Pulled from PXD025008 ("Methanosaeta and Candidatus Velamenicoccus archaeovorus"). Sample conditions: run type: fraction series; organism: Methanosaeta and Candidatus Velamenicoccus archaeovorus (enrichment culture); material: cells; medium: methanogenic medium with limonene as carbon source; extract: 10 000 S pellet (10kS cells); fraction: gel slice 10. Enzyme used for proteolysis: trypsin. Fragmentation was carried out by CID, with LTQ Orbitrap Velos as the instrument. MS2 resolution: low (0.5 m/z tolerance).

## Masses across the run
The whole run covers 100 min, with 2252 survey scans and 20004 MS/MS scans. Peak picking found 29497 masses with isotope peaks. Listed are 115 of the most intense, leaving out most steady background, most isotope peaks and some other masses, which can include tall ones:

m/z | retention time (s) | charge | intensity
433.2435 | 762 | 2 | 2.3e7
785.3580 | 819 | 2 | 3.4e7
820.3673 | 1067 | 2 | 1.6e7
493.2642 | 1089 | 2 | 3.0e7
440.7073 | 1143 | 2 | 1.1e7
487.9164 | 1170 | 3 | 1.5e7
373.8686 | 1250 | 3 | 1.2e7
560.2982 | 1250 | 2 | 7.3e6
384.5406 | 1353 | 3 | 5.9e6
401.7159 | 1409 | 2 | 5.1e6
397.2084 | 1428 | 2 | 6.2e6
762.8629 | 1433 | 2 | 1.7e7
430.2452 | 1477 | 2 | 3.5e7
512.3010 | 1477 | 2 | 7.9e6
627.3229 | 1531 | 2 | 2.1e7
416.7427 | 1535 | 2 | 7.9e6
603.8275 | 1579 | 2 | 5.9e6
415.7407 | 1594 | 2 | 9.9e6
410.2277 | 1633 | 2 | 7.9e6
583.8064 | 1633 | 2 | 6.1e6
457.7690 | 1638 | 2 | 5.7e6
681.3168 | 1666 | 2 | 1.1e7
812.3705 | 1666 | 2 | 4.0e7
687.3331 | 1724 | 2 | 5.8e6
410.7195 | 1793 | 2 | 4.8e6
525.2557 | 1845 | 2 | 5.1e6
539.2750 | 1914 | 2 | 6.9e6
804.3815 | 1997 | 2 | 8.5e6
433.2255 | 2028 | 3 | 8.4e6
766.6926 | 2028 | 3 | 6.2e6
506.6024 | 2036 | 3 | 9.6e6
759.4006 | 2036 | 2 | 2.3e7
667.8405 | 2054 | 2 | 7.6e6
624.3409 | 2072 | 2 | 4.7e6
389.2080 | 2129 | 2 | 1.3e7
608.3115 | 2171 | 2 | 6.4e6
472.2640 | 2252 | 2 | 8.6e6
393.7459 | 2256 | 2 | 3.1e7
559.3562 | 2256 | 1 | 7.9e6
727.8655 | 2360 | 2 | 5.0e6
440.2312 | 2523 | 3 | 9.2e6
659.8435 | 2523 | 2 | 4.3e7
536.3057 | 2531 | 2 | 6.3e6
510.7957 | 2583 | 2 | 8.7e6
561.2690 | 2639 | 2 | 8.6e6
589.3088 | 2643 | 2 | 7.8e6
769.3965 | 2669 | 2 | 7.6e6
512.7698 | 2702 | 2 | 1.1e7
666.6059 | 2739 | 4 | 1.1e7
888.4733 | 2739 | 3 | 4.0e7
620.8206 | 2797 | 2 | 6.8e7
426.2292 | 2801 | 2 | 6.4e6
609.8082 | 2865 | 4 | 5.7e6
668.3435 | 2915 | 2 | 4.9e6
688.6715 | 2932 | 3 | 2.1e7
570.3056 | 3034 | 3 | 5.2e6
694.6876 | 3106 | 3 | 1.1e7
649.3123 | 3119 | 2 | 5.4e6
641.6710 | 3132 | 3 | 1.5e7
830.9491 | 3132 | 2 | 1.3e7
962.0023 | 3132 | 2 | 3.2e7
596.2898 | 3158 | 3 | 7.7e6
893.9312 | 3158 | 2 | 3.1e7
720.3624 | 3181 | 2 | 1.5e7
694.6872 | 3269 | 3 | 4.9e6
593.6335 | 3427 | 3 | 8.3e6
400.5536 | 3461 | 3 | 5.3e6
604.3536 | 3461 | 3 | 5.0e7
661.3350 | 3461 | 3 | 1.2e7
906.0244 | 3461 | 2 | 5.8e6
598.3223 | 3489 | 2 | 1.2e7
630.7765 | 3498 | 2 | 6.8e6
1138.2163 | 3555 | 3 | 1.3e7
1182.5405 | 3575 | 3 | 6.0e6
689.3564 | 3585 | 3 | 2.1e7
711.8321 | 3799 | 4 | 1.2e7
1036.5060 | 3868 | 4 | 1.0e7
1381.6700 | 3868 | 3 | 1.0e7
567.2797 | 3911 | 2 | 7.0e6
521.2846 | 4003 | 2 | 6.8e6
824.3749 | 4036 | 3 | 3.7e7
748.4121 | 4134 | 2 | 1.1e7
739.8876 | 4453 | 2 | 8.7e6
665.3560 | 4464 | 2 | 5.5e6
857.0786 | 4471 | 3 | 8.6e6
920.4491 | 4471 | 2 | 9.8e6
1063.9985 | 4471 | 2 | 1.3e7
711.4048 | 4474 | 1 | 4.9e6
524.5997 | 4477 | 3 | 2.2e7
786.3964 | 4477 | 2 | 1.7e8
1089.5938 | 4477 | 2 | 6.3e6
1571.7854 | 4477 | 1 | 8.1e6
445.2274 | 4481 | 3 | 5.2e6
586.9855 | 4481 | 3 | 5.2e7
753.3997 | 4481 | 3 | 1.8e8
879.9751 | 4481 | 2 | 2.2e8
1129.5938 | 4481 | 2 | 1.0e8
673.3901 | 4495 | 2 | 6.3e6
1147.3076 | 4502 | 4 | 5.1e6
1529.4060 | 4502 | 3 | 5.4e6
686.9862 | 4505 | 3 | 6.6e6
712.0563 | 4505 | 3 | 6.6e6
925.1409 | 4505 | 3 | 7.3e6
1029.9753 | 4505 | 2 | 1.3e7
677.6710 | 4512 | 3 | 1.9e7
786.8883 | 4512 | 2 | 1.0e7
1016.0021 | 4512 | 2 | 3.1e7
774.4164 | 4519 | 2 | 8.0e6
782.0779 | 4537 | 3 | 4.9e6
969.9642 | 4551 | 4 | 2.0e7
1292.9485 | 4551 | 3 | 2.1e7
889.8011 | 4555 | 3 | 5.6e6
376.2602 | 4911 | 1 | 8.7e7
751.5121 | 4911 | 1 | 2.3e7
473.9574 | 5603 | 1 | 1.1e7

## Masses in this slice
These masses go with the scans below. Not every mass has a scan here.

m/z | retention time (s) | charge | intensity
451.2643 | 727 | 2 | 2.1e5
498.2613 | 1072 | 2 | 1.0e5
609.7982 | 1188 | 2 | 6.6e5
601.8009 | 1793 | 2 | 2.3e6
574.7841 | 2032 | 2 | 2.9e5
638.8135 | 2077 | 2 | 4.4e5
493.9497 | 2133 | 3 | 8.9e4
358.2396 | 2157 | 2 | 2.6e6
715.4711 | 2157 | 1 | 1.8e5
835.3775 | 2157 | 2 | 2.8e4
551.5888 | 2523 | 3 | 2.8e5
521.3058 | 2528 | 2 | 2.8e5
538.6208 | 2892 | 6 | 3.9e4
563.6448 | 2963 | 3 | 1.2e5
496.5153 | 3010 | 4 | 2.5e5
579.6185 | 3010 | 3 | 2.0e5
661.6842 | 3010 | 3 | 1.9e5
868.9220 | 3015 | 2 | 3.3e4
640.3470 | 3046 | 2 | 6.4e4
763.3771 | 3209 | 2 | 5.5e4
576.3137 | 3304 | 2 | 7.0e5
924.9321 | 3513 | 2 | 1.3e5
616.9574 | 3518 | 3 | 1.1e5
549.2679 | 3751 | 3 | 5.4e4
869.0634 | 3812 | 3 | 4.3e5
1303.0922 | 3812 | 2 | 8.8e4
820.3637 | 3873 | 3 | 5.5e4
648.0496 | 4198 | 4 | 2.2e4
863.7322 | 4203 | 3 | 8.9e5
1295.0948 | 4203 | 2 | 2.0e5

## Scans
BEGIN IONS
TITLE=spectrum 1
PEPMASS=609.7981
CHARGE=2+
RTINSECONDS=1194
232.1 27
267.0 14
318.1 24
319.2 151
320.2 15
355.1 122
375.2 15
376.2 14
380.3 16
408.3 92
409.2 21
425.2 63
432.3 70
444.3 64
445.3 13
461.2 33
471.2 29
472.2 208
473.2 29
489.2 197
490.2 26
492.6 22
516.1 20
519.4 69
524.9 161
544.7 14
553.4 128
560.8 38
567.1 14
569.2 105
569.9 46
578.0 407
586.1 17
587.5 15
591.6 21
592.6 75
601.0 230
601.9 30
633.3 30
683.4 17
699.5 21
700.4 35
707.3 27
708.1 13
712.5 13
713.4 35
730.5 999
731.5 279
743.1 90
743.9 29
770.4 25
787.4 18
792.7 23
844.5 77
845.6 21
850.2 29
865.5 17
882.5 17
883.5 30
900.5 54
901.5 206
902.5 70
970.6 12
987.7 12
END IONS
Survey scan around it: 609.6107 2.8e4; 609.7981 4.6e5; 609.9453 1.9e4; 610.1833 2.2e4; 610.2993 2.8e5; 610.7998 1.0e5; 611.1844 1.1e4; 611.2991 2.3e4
Best candidate: LGM(ox)GNPNSLSGR
Posterior probability: 0.99
Ion assignments: y2 at 232.1, y3 at 319.2, y4 at 432.3, y5 at 519.4, y6 at 633.3, y7 at 730.5, y8 at 844.5, y9 at 901.5, y10++ at 524.9, y11++ at 553.4, b3 at 318.1, b5 at 489.2, b7 at 700.4, b8 at 787.4, b9 at 900.5, y7-NH3 at 713.4, b5-H2O at 471.2, b5-NH3 at 472.2, b8-NH3 at 770.4, a5 at 461.2, p-H2O++ at 601.0, b5-NH3 isotope at 473.2, b5 isotope at 490.2, y7 isotope at 731.5, y8 isotope at 845.6, y9 isotope at 902.5

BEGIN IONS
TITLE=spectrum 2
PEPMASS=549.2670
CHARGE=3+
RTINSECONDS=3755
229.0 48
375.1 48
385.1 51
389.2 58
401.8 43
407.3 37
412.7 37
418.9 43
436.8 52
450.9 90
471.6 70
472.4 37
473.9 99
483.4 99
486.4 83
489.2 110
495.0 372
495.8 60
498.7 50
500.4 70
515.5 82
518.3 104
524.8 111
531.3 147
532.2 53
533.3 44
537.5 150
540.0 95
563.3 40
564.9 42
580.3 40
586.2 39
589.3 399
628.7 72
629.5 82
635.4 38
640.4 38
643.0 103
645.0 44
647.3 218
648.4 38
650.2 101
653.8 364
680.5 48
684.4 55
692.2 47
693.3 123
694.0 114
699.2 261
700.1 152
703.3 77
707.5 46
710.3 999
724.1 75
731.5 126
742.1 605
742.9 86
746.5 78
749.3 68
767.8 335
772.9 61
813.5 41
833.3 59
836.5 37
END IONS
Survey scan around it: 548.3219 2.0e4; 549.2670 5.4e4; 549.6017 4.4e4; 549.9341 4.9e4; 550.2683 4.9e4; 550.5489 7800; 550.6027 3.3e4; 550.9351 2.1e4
Best candidate: YPELHEMVEELTR
Posterior probability: 0.99
Ion assignments: y3 at 389.2, y4 at 518.3, y5 at 647.3, y6 at 746.5, y11++ at 693.3, y12++ at 742.1, b5 at 640.4, b6++ at 385.1, b7++ at 450.9, b9++ at 564.9, y12+++ or y8-H2O++ at 495.0, y5 isotope at 648.4

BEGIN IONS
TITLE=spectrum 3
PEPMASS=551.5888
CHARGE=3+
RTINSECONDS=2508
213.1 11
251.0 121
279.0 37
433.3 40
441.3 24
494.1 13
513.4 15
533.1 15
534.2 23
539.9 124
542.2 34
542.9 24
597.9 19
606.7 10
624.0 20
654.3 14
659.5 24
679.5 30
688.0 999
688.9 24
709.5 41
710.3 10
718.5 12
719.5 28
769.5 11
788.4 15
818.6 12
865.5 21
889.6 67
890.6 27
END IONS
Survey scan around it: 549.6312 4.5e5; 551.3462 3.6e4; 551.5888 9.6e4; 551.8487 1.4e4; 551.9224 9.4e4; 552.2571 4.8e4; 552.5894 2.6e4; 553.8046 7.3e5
Best candidate: DYGAHPFPNNVMYK
Posterior probability: 0.99
Ion assignments: y3 at 441.3, y5 at 654.3, y7 at 865.5, y7++ at 433.3, y10++ at 624.0, y11++ at 659.5, y12++ at 688.0, b2 at 279.0, b7 at 788.4, a2 at 251.0

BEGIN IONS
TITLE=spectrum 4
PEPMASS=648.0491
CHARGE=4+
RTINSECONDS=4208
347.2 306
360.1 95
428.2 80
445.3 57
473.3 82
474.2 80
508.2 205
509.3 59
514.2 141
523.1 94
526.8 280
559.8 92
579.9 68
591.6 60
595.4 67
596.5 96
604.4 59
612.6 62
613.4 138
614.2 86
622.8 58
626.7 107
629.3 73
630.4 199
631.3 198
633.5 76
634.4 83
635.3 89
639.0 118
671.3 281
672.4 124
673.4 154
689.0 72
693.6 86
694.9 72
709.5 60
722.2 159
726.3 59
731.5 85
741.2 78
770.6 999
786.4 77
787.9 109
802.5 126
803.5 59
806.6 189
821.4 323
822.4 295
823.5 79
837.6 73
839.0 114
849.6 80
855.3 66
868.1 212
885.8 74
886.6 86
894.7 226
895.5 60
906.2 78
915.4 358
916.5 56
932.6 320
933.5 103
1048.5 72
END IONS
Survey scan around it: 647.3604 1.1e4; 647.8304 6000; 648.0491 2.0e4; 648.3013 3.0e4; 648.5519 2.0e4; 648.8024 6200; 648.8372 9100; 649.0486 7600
Best candidate: ENLANALEGENFEINEMYPTYK
Posterior probability: 0.90
Ion assignments: y4 at 508.2, y5 at 671.3, y6 at 802.5, y9++ at 579.9, y14++ at 868.1, y15++ at 932.6, b4 at 428.2, b6 at 613.4, b7 at 726.3, b8 at 855.3, b16++ at 894.7, b6-H2O at 595.4, y4 isotope at 509.3, y5 isotope at 672.4, y6 isotope at 803.5

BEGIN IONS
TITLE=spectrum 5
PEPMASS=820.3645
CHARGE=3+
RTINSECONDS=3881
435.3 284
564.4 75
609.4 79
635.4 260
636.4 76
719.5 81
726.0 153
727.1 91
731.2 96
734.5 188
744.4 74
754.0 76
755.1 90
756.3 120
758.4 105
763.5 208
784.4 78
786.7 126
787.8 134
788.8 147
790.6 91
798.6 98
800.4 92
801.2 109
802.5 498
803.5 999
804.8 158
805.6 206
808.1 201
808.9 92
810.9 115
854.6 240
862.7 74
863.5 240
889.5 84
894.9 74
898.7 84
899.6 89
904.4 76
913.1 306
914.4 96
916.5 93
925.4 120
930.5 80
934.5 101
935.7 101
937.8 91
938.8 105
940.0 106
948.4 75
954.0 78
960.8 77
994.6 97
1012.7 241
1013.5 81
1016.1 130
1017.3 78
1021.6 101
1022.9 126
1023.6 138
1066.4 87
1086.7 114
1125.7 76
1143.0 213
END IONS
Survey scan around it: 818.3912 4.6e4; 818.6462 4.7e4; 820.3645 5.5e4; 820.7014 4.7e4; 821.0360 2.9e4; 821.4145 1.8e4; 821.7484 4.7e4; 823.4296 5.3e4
Best candidate: YASYFSM(ox)QNSSNEEAVAEFLR
Posterior probability: 0.90
Ion assignments: y3 at 435.3, y4 at 564.4, y5 at 635.4, y6 at 734.5, y7 at 805.6, y8 at 934.5, y16++ at 914.4, b6 at 719.5, b8 at 994.6, b13++ at 763.5, b15++ at 863.5, b16++ at 913.1, b17++ at 948.4, b19++ at 1086.7, b20++ at 1143.0, b15-H2O++ at 854.6, y5 isotope at 636.4

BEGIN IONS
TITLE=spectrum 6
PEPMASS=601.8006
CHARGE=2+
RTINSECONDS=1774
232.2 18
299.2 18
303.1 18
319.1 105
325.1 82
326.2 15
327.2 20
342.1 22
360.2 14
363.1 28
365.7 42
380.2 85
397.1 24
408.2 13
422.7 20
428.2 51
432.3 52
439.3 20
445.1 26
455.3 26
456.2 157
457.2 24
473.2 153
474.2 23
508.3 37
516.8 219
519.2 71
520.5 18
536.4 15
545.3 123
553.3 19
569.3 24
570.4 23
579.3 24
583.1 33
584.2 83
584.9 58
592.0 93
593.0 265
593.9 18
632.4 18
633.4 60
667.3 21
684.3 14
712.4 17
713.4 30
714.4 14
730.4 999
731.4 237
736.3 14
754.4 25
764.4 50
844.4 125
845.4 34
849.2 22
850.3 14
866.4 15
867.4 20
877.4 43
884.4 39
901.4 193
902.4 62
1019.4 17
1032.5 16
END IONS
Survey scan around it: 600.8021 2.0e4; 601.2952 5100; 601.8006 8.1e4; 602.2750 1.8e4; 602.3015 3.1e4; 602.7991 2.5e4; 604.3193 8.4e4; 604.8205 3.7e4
Compared with scan 1, the neutral mass is about 15.99 Da lighter. The peaks in common include that scan's y2, y3, y4, y5, y6, y7, y8 and y9. Moved by the same mass, divided by the ion's charge: scan 1's b5 to 473.2, b7 to 684.3, y10++ to 516.8, y11++ to 545.3.
Best candidate: LGMGNPNSLSGR
Posterior probability: 0.99
Ion assignments: y2 at 232.2, y3 at 319.1, y4 at 432.3, y5 at 519.2, y6 at 633.4, y7 at 730.4, y7++ at 365.7, y8 at 844.4, y9 at 901.4, y10++ at 516.8, y11++ at 545.3, b5 at 473.2, b7 at 684.3, y7-NH3 at 713.4, b4-NH3 at 342.1, b5-H2O at 455.3, b5-NH3 at 456.2, b7-NH3 at 667.3, b8-NH3 at 754.4, b9-NH3 at 867.4, a5 at 445.1, p-H2O++ at 593.0, b5-NH3 isotope at 457.2, b5 isotope at 474.2, y7-NH3 isotope at 714.4, y7 isotope at 731.4, y8 isotope at 845.4, y9 isotope at 902.4

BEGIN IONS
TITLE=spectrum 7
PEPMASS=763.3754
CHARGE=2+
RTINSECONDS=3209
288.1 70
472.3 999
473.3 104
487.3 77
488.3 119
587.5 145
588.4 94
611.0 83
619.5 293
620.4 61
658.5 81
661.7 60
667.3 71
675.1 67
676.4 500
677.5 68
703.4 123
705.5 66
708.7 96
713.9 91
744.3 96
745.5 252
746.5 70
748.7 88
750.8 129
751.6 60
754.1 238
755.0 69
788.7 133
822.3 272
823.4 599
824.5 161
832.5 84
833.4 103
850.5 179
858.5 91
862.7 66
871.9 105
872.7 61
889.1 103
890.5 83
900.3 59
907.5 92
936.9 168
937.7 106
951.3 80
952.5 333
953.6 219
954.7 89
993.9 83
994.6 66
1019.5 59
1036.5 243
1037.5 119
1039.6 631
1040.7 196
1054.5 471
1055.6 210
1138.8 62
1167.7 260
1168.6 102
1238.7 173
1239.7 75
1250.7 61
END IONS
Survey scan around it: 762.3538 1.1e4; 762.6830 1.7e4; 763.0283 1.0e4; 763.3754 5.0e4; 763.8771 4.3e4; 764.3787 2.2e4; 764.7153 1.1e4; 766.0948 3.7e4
Best candidate: MGVAQSEFGFPVTR
Posterior probability: 0.99
Ion assignments: y4 at 472.3, y5 at 619.5, y6 at 676.4, y7 at 823.4, y8 at 952.5, y9 at 1039.6, y10 at 1167.7, y11 at 1238.7, b3 at 288.1, b5 at 487.3, b7 at 703.4, b8 at 850.5, b9 at 907.5, b10 at 1054.5, b12 at 1250.7, y6-H2O at 658.5, b8-H2O at 832.5, b8-NH3 at 833.4, b9-NH3 at 890.5, b10-H2O at 1036.5, y4 isotope at 473.3, y5 isotope at 620.4, y6 isotope at 677.5, y7 isotope at 824.5, y8 isotope at 953.6, y9 isotope at 1040.7, b10 isotope at 1055.6, y10 isotope at 1168.6, y11 isotope at 1239.7

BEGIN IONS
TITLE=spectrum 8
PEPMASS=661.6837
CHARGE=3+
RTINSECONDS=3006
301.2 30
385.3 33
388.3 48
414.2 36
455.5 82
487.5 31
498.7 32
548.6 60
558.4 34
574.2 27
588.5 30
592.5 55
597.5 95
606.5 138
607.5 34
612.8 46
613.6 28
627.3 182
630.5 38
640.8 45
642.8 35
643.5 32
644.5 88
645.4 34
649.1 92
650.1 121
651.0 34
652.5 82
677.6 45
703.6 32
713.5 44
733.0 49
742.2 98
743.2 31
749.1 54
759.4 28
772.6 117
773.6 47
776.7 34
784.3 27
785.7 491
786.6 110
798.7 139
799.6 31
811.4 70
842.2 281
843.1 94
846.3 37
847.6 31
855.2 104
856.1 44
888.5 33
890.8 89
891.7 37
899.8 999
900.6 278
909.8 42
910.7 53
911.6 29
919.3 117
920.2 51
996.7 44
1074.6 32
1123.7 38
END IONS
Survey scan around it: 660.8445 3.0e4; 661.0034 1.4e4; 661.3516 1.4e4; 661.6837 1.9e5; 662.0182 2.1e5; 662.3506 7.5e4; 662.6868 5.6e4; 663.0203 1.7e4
Best candidate: GKDLSEEEVSHITAVLQK
Posterior probability: 0.99
Ion assignments: y3 at 388.3, y4 at 487.5, y5 at 558.4, y7 at 772.6, y8++ at 455.5, y9 at 996.7, y10++ at 548.6, y13++ at 742.2, y14++ at 785.7, y15++ at 842.2, y16++ at 899.8, b3 at 301.2, b4 at 414.2, b6 at 630.5, b7 at 759.4, b8 at 888.5, b10 at 1074.6, b11++ at 606.5, b13++ at 713.5, b14++ at 749.1, b15++ at 798.7, b16++ at 855.2, b17++ at 919.3, b11-H2O++ at 597.5, y7 isotope at 773.6

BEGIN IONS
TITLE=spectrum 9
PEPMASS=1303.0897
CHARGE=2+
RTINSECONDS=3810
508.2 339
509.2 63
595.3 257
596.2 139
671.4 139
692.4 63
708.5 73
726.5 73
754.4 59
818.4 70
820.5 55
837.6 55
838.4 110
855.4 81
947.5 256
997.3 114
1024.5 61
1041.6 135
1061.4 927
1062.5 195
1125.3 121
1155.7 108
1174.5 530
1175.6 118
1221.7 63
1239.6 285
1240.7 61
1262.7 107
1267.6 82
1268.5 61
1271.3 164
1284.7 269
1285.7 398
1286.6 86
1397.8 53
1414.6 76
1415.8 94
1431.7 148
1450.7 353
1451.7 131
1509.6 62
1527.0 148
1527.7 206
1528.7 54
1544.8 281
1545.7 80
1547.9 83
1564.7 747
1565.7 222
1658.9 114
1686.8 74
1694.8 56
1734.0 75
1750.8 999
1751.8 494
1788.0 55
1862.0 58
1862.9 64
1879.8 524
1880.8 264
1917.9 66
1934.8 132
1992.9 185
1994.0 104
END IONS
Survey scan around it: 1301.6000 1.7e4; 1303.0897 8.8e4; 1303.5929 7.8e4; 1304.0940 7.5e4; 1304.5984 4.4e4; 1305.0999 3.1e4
Relative to scan 4, the neutral mass is about 16.00 Da heavier. The peaks in common include that scan's b7, b8, y4 and y5. Shifted by that mass: that scan's y6 to 818.4.
Best candidate: ENLANALEGENFEINEM(ox)YPTYK
Posterior probability: 0.99
Ion assignments: y4 at 508.2, y5 at 671.4, y6 at 818.4, y7 at 947.5, y8 at 1061.4, y9 at 1174.5, y11 at 1450.7, y12 at 1564.7, y14 at 1750.8, y15 at 1879.8, y16 at 1992.9, y16++ at 997.3, y19++ at 1125.3, b7 at 726.5, b8 at 855.4, b10 at 1041.6, b11 at 1155.7, b13 at 1431.7, b14 at 1544.8, b15 at 1658.9, b16 at 1788.0, b17 at 1934.8, b6-H2O at 595.3, b7-H2O at 708.5, b8-NH3 at 838.4, b10-NH3 at 1024.5, b12-H2O at 1284.7, b13-NH3 at 1414.6, b14-NH3 at 1527.7, b17-NH3 at 1917.9, b12-NH3 or y10-H2O at 1285.7, y4 isotope at 509.2, y8 isotope at 1062.5, y9 isotope at 1175.6, y11 isotope at 1451.7, b14-NH3 isotope at 1528.7, b14 isotope at 1545.7, y12 isotope at 1565.7, y14 isotope at 1751.8, y15 isotope at 1880.8, y16 isotope at 1994.0

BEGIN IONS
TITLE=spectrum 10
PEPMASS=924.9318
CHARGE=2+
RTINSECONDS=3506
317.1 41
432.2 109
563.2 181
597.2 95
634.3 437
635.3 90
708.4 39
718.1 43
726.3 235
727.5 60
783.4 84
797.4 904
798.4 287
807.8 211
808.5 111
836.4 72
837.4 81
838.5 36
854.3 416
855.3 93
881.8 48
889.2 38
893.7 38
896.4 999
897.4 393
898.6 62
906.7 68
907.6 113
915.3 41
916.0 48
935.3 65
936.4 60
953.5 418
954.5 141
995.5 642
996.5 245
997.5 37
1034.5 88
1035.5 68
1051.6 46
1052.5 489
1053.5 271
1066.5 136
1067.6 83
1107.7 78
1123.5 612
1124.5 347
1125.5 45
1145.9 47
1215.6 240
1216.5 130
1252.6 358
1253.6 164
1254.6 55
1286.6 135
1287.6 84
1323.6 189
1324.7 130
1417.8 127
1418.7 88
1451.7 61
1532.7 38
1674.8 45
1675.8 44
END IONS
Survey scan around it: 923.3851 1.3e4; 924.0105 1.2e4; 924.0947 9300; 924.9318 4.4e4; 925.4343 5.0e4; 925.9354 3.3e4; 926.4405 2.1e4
Best candidate: AYYQAEGAVVYAMDAAR
Posterior probability: 0.99
Ion assignments: y3 at 317.1, y4 at 432.2, y5 at 563.2, y6 at 634.3, y7 at 797.4, y8 at 896.4, y9 at 995.5, y10 at 1066.5, y11 at 1123.5, y12 at 1252.6, y13 at 1323.6, y14 at 1451.7, y15++ at 807.8, b5 at 597.2, b6 at 726.3, b7 at 783.4, b8 at 854.3, b9 at 953.5, b10 at 1052.5, b11 at 1215.6, b12 at 1286.6, b13 at 1417.8, b14 at 1532.7, b16 at 1674.8, b6-H2O at 708.4, b8-H2O at 836.4, b8-NH3 at 837.4, b9-H2O at 935.3, b10-H2O at 1034.5, p-H2O++ at 916.0, y6 isotope at 635.3, b6 isotope at 727.5, y7 isotope at 798.4, b8-NH3 isotope at 838.5, b8 isotope at 855.3, y8 isotope at 897.4, b9 isotope at 954.5, y9 isotope at 996.5, b10 isotope at 1053.5, y10 isotope at 1067.6, y11 isotope at 1124.5, b11 isotope at 1216.5, y12 isotope at 1253.6, b12 isotope at 1287.6, y13 isotope at 1324.7, b13 isotope at 1418.7, b16 isotope at 1675.8

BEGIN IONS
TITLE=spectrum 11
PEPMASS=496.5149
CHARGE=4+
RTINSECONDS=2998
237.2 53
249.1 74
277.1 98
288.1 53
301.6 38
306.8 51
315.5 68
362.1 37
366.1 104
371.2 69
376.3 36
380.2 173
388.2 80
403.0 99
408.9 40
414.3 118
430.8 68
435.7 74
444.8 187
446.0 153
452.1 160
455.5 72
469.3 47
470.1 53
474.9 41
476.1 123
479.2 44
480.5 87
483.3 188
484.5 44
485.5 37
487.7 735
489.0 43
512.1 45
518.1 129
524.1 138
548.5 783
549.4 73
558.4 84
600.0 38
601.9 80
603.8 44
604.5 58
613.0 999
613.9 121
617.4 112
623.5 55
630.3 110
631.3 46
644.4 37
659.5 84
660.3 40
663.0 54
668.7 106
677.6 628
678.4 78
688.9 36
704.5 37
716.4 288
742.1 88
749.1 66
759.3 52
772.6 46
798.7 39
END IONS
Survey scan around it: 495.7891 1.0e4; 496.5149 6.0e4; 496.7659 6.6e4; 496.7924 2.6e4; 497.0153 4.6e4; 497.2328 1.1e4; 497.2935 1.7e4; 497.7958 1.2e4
Same neutral mass as scan 8, in a different charge state and at about the same time. The peaks in common include scan 8's b4, b6, b7, y3, y5, y7, y10++ and y13++.
Best candidate: GKDLSEEEVSHITAVLQK
Posterior probability: 0.99
Ion assignments: y3 at 388.2, y5 at 558.4, y6 at 659.5, y7 at 772.6, y10++ at 548.5, y10+++ at 366.1, y11++ at 613.0, y12++ at 677.6, y12+++ at 452.1, y13++ at 742.1, y14+++ at 524.1, b4 at 414.3, b6 at 630.3, b7 at 759.3, b7++ at 380.2, b8++ at 444.8, b13+++ at 476.1, y4-H2O at 469.3, b5-H2O at 483.3, b5-H2O isotope at 484.5, b6 isotope at 631.3, y6 isotope at 660.3

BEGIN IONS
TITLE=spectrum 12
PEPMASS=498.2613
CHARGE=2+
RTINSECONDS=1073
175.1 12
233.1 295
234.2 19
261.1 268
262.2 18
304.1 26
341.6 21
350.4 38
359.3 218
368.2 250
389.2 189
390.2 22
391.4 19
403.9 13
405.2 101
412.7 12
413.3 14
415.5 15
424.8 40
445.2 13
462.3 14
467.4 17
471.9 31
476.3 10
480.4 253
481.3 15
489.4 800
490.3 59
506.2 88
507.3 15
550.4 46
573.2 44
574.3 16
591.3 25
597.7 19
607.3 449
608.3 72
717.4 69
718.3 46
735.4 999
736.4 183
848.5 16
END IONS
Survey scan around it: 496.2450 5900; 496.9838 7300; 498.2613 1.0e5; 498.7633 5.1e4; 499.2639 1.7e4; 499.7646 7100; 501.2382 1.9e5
Best candidate: FIQTTTER
Posterior probability: 0.99
Ion assignments: y1 at 175.1, y2 at 304.1, y3 at 405.2, y4 at 506.2, y5 at 607.3, y6 at 735.4, y6++ at 368.2, y7++ at 424.8, b2 at 261.1, b3 at 389.2, b4 at 490.3, b5 at 591.3, y6-H2O at 717.4, y6-H2O++ at 359.3, b5-H2O at 573.2, a2 at 233.1, p-H2O++ at 489.4, b3 isotope at 390.2, y4 isotope at 507.3, y5 isotope at 608.3, y6 isotope at 736.4

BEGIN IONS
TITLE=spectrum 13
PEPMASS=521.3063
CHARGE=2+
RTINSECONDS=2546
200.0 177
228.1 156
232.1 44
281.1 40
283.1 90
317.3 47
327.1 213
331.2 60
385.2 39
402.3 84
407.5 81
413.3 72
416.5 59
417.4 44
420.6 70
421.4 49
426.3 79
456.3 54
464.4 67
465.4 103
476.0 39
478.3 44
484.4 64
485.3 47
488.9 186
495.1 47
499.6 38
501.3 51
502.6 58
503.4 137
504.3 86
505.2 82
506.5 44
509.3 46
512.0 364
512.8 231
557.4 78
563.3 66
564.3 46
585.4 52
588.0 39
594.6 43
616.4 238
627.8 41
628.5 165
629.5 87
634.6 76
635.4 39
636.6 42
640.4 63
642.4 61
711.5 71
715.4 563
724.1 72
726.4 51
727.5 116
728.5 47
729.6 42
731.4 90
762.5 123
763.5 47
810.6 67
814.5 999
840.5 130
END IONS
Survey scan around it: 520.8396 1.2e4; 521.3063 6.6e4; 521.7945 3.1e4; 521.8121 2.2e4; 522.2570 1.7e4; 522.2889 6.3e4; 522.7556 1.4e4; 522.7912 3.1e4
Best candidate: NIVVDVAVGR
Posterior probability: 0.99
Ion assignments: y2 at 232.1, y3 at 331.2, y4 at 402.3, y5 at 501.3, y6 at 616.4, y7 at 715.4, y8 at 814.5, b2 at 228.1, b3 at 327.1, b4 at 426.3, b6 at 640.4, b7 at 711.5, b8 at 810.6, y4-NH3 at 385.2, a2 at 200.0, p-H2O++ at 512.0

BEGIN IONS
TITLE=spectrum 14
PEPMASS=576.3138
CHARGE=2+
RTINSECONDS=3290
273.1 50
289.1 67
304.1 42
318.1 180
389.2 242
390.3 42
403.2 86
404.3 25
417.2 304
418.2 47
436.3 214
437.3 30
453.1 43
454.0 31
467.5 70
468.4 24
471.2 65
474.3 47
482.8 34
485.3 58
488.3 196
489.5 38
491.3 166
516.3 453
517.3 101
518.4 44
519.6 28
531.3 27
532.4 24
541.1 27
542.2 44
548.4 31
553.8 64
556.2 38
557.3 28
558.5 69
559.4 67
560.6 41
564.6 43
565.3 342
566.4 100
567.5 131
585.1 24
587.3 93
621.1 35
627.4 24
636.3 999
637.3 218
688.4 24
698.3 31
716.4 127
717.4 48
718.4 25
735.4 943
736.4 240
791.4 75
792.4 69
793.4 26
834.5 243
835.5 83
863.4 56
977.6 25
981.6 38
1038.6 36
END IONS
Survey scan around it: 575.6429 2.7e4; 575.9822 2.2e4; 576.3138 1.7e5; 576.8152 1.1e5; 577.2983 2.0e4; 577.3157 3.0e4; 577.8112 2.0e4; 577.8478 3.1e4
Best candidate: LGFVVAEFNR
Posterior probability: 0.99
Ion assignments: y2 at 289.1, y3 at 436.3, y4 at 565.3, y5 at 636.3, y6 at 735.4, y7 at 834.5, y8 at 981.6, y8++ at 491.3, y9 at 1038.6, b3 at 318.1, b4 at 417.2, b5 at 516.3, b6 at 587.3, b7 at 716.4, b8 at 863.4, b9 at 977.6, y4-NH3 at 548.4, a4 at 389.2, a5 at 488.3, a7 at 688.4, p-H2O++ at 567.5, y3 isotope at 437.3, b5 isotope at 517.3, y4 isotope at 566.4, y5 isotope at 637.3, y6 isotope at 736.4, y7 isotope at 835.5

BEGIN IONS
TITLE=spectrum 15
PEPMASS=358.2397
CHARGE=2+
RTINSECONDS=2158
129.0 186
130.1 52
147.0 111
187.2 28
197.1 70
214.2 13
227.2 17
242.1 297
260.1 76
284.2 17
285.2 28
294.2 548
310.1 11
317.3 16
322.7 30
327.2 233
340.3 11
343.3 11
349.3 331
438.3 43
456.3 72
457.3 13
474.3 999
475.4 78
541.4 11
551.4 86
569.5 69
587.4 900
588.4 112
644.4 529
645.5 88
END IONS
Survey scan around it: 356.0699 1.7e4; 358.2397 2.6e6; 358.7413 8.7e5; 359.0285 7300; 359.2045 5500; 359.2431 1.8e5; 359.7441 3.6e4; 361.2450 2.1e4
Best candidate: AGLITLK
Posterior probability: 0.98
Ion assignments: y1 at 147.0, y2 at 260.1, y4 at 474.3, y5 at 587.4, y5++ at 294.2, y6 at 644.4, y6++ at 322.7, b2 at 129.0, b3 at 242.1, b5-H2O at 438.3, b6-H2O at 551.4, a4 at 327.2, p-H2O++ at 349.3, y4 isotope at 475.4, y5 isotope at 588.4, y6 isotope at 645.5

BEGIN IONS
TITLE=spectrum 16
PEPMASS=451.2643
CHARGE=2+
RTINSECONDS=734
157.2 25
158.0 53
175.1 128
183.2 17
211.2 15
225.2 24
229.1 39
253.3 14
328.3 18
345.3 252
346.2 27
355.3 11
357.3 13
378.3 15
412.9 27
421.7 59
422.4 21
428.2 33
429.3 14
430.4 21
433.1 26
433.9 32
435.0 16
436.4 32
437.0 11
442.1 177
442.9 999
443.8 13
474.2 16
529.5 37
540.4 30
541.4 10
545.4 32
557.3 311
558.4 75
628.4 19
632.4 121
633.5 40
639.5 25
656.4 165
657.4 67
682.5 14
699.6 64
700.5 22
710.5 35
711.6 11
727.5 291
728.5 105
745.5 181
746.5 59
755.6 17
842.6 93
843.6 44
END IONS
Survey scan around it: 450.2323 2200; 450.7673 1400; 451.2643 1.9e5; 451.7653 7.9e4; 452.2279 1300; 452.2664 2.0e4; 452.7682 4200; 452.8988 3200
Best candidate: RLSAEVAR
Posterior probability: 0.99
Ion assignments: y1 at 175.1, y3 at 345.3, y5 at 545.4, y6 at 632.4, y7 at 745.5, b4 at 428.2, b5 at 557.3, b6 at 656.4, b7 at 727.5, y1-H2O at 157.2, y2-NH3 at 229.1, b5-NH3 at 540.4, b6-NH3 at 639.5, b7-NH3 at 710.5, a7 at 699.6, p-H2O++ at 442.1, b5-NH3 isotope at 541.4, b5 isotope at 558.4, y6 isotope at 633.5, b6 isotope at 657.4, b7-NH3 isotope at 711.6, y7 isotope at 746.5

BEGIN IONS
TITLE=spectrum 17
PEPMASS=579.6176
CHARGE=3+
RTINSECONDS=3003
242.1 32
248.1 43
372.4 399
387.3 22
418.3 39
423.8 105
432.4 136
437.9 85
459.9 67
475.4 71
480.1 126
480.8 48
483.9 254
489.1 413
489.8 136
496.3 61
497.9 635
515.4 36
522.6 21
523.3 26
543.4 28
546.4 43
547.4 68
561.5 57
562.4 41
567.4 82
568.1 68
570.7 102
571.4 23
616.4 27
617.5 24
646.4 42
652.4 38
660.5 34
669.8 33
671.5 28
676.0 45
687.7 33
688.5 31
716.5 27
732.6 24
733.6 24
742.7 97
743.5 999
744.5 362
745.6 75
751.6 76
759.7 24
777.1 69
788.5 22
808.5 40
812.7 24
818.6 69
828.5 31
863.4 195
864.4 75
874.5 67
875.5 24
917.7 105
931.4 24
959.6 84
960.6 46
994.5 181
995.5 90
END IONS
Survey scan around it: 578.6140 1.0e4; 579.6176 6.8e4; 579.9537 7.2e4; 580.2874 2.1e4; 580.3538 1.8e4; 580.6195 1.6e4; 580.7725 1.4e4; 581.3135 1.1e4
Best candidate: WRGDSNFMPVIADTK
Posterior probability: 0.99
Ion assignments: y2 at 248.1, y5 at 547.4, y6 at 646.4, y7 at 743.5, y8 at 874.5, y8++ at 437.9, b4 at 515.4, b6 at 716.5, b7 at 863.4, b7++ at 432.4, b8 at 994.5, b8++ at 497.9, b9++ at 546.4, b11++ at 652.4, b8-H2O++ at 489.1, y7++ or a3 at 372.4, y7 isotope at 744.5, b7 isotope at 864.4, y8 isotope at 875.5, b8 isotope at 995.5

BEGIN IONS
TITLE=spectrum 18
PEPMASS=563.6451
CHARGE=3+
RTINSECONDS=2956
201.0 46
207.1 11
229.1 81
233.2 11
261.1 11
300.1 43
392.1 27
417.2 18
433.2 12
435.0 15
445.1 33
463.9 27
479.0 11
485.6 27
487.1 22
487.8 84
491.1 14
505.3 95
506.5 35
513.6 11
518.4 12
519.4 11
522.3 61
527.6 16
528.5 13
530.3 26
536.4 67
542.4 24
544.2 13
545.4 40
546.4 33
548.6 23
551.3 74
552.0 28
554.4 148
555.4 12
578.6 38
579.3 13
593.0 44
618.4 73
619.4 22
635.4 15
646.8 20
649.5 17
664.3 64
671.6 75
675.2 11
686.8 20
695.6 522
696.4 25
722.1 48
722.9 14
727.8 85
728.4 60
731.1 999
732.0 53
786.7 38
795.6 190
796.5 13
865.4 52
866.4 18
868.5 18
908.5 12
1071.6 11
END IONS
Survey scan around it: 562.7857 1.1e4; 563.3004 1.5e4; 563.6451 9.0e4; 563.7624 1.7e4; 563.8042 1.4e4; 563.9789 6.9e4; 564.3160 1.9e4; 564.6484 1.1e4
Best candidate: VEAPFGDKNLILSTGK
Posterior probability: 0.99
Ion assignments: y4 at 392.1, y5 at 505.3, y6 at 618.4, y13++ at 695.6, y14++ at 731.1, y15++ at 795.6, b2 at 229.1, b3 at 300.1, b10 at 1071.6, b11++ at 593.0, y9++ or y14+++ at 487.8, y5 isotope at 506.5, y6 isotope at 619.4

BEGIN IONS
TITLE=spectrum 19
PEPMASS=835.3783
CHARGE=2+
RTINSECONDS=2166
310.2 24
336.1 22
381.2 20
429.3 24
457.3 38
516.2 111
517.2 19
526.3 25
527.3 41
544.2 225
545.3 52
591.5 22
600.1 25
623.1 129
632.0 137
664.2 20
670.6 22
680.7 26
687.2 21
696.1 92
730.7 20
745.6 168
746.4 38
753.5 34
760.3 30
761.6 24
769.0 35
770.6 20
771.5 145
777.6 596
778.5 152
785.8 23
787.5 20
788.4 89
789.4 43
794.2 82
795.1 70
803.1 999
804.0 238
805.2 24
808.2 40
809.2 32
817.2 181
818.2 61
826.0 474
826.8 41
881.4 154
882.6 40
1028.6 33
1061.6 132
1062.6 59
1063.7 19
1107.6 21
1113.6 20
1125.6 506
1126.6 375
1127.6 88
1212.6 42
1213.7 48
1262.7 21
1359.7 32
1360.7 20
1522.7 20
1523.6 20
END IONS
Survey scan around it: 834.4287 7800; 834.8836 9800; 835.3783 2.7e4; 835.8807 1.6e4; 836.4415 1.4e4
Best candidate: DYGAHPFPNNVM(ox)YK with an M+1 precursor
Posterior probability: 0.99
Ion assignments: y2 at 310.2, y3 at 457.3, y7 at 881.4, y8 at 1028.6, y9 at 1125.6, y10 at 1262.7, y10++ at 632.0, y12++ at 696.1, y13++ at 777.6, b3 at 336.1, b5 at 544.2, b7 at 788.4, b10 at 1113.6, b11 at 1212.6, b12 at 1359.7, b13 at 1522.7, y9-H2O at 1107.6, b5-H2O at 526.3, b6-H2O at 623.1, a5 at 516.2, a7 at 760.3, p-H2O++ at 826.0, b5 isotope at 545.3, b7 isotope at 789.4, y7 isotope at 882.6, y9 isotope at 1126.6, b12 isotope at 1360.7, b13 isotope at 1523.6

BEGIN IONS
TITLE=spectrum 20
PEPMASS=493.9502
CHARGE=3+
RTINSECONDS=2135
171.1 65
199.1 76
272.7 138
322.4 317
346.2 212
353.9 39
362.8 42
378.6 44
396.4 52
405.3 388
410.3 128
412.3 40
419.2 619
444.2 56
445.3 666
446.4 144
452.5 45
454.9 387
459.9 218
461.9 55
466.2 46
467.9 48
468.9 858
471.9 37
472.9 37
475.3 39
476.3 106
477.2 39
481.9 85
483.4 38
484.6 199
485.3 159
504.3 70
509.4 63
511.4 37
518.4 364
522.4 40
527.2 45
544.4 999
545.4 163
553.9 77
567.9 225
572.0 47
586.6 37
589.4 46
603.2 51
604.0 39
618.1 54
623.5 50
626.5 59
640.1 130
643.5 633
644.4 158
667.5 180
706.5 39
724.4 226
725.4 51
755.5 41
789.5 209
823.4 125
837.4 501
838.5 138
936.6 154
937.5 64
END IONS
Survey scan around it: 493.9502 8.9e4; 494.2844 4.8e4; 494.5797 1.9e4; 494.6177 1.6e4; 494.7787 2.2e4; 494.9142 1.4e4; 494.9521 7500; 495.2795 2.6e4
Best candidate: LTHMPSGIVVVAQK
Posterior probability: 0.99
Ion assignments: y3 at 346.2, y4 at 445.3, y5 at 544.4, y5++ at 272.7, y6 at 643.5, y6++ at 322.4, b4 at 483.4, b7 at 724.4, b7++ at 362.8, b8 at 837.4, b8++ at 419.2, b9 at 936.6, b9++ at 468.9, b10++ at 518.4, b11++ at 567.9, b13++ at 667.5, b8-H2O++ at 410.3, b9-H2O++ at 459.9, y4 isotope at 446.4, y5 isotope at 545.4, y6 isotope at 644.4, b7 isotope at 725.4, b8 isotope at 838.5, b9 isotope at 937.5

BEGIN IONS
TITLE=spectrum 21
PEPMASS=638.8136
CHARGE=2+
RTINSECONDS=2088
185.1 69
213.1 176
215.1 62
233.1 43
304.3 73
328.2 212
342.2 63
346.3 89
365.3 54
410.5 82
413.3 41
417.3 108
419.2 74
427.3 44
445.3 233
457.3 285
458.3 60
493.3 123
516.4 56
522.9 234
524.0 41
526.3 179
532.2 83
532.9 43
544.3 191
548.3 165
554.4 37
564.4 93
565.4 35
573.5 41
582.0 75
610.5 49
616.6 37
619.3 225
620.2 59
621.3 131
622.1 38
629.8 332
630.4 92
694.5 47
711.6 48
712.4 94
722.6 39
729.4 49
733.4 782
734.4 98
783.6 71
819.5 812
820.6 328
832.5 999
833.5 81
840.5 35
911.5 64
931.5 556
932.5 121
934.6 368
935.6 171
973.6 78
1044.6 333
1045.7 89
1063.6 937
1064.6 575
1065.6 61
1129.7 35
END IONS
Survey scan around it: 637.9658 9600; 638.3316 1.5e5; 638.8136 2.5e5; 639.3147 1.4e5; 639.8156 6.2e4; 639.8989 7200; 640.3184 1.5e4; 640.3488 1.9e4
Best candidate: MTIVVNAEDER
Posterior probability: 0.99
Ion assignments: y2 at 304.3, y3 at 419.2, y4 at 548.3, y5 at 619.3, y6 at 733.4, y7 at 832.5, y8 at 931.5, y9 at 1044.6, y9++ at 522.9, y10++ at 573.5, b2 at 233.1, b3 at 346.3, b4 at 445.3, b5 at 544.3, b7 at 729.4, b9 at 973.6, y8-H2O++ at 457.3, y10-H2O++ at 564.4, b2-H2O at 215.1, b3-H2O at 328.2, b4-H2O at 427.3, b5-H2O at 526.3, b7-H2O at 711.6, b7-NH3 at 712.4, b8-H2O at 840.5, a4 at 417.3, a5 at 516.4, p-H2O++ at 629.8, y5 isotope at 620.2, y6 isotope at 734.4, y7 isotope at 833.5, y8 isotope at 932.5, y9 isotope at 1045.7

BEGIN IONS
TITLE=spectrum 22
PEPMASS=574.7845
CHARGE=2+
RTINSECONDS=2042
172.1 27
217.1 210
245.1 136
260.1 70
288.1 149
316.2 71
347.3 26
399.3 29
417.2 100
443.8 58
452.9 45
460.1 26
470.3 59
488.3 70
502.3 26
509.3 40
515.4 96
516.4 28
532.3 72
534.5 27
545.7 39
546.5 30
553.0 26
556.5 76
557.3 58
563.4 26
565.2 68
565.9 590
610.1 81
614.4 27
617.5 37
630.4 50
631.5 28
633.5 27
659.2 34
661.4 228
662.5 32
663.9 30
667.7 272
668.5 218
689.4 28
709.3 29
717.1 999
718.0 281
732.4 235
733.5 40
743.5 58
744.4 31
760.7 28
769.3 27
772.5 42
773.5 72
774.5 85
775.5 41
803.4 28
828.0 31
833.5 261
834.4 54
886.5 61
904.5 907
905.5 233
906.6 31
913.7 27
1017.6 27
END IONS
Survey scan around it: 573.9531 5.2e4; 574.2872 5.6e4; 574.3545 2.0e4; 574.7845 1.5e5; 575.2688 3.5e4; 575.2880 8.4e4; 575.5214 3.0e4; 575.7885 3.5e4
Best candidate: MIATAEDLER
Posterior probability: 0.99
Ion assignments: y4 at 532.3, y5 at 661.4, y6 at 732.4, y7 at 833.5, y8 at 904.5, y9 at 1017.6, b2 at 245.1, b3 at 316.2, b5 at 488.3, b6 at 617.5, y4-NH3 at 515.4, y8-H2O at 886.5, b5-H2O at 470.3, a2 at 217.1, a3 at 288.1, y3 or b4 at 417.2, p-H2O++ at 565.9, y4-NH3 isotope at 516.4, y5 isotope at 662.5, y6 isotope at 733.5, y7 isotope at 834.4, y8 isotope at 905.5

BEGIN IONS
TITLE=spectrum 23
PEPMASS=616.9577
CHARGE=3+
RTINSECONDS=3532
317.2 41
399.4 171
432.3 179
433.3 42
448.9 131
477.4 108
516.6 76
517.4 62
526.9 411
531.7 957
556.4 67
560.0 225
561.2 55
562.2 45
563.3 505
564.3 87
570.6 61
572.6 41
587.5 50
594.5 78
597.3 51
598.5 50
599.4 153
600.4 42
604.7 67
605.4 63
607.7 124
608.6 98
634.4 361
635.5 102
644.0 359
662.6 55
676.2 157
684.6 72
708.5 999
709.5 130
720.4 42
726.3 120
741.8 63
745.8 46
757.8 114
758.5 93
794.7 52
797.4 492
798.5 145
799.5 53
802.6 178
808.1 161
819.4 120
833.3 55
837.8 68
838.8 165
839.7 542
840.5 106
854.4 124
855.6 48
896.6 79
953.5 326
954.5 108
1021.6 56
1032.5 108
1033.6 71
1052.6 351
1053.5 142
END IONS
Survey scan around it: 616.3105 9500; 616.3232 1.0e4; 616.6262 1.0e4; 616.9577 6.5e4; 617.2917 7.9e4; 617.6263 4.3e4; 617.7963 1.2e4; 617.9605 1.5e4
The same neutral mass as scan 10, at another charge and at about the same time. Recurring here: scan 10's b10, y3, y4, y5, y6, y7, y8 and y15++.
Best candidate: AYYQAEGAVVYAMDAAR
Posterior probability: 0.99
Ion assignments: y3 at 317.2, y4 at 432.3, y5 at 563.3, y6 at 634.4, y7 at 797.4, y7++ at 399.4, y8 at 896.6, y8++ at 448.9, y13++ at 662.6, y15++ at 808.1, b5 at 597.3, b6 at 726.3, b8 at 854.4, b9 at 953.5, b9++ at 477.4, b10 at 1052.6, b10++ at 526.9, b12++ at 644.0, b15++ at 802.6, b11-H2O++ at 599.4, y4 isotope at 433.3, y5 isotope at 564.3, y6 isotope at 635.5, y7 isotope at 798.5, b8 isotope at 855.6, b9 isotope at 954.5, b10 isotope at 1053.5

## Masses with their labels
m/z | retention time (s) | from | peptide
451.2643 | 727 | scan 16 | RLSAEVAR
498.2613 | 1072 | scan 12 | FIQTTTER
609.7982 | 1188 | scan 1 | LGM(ox)GNPNSLSGR
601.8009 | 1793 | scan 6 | LGMGNPNSLSGR
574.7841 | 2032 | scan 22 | MIATAEDLER
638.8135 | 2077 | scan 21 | MTIVVNAEDER
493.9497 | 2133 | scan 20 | LTHMPSGIVVVAQK
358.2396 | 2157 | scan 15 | AGLITLK
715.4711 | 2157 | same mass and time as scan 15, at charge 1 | AGLITLK
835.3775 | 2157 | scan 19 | DYGAHPFPNNVM(ox)YK with an M+1 precursor
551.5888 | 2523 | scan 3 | DYGAHPFPNNVMYK
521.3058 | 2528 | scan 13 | NIVVDVAVGR
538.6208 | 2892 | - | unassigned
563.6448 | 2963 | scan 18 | VEAPFGDKNLILSTGK
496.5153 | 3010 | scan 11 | GKDLSEEEVSHITAVLQK
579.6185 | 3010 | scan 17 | WRGDSNFMPVIADTK
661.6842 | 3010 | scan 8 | GKDLSEEEVSHITAVLQK
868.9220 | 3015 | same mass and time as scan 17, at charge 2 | WRGDSNFMPVIADTK
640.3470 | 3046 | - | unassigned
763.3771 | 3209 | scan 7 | MGVAQSEFGFPVTR
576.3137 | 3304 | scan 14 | LGFVVAEFNR
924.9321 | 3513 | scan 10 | AYYQAEGAVVYAMDAAR
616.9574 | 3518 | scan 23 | AYYQAEGAVVYAMDAAR
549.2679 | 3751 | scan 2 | YPELHEMVEELTR
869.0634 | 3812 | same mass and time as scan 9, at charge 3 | ENLANALEGENFEINEM(ox)YPTYK
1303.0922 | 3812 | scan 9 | ENLANALEGENFEINEM(ox)YPTYK
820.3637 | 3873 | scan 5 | YASYFSM(ox)QNSSNEEAVAEFLR
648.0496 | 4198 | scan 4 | ENLANALEGENFEINEMYPTYK
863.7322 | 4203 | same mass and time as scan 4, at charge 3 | ENLANALEGENFEINEMYPTYK
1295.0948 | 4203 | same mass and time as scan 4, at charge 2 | ENLANALEGENFEINEMYPTYK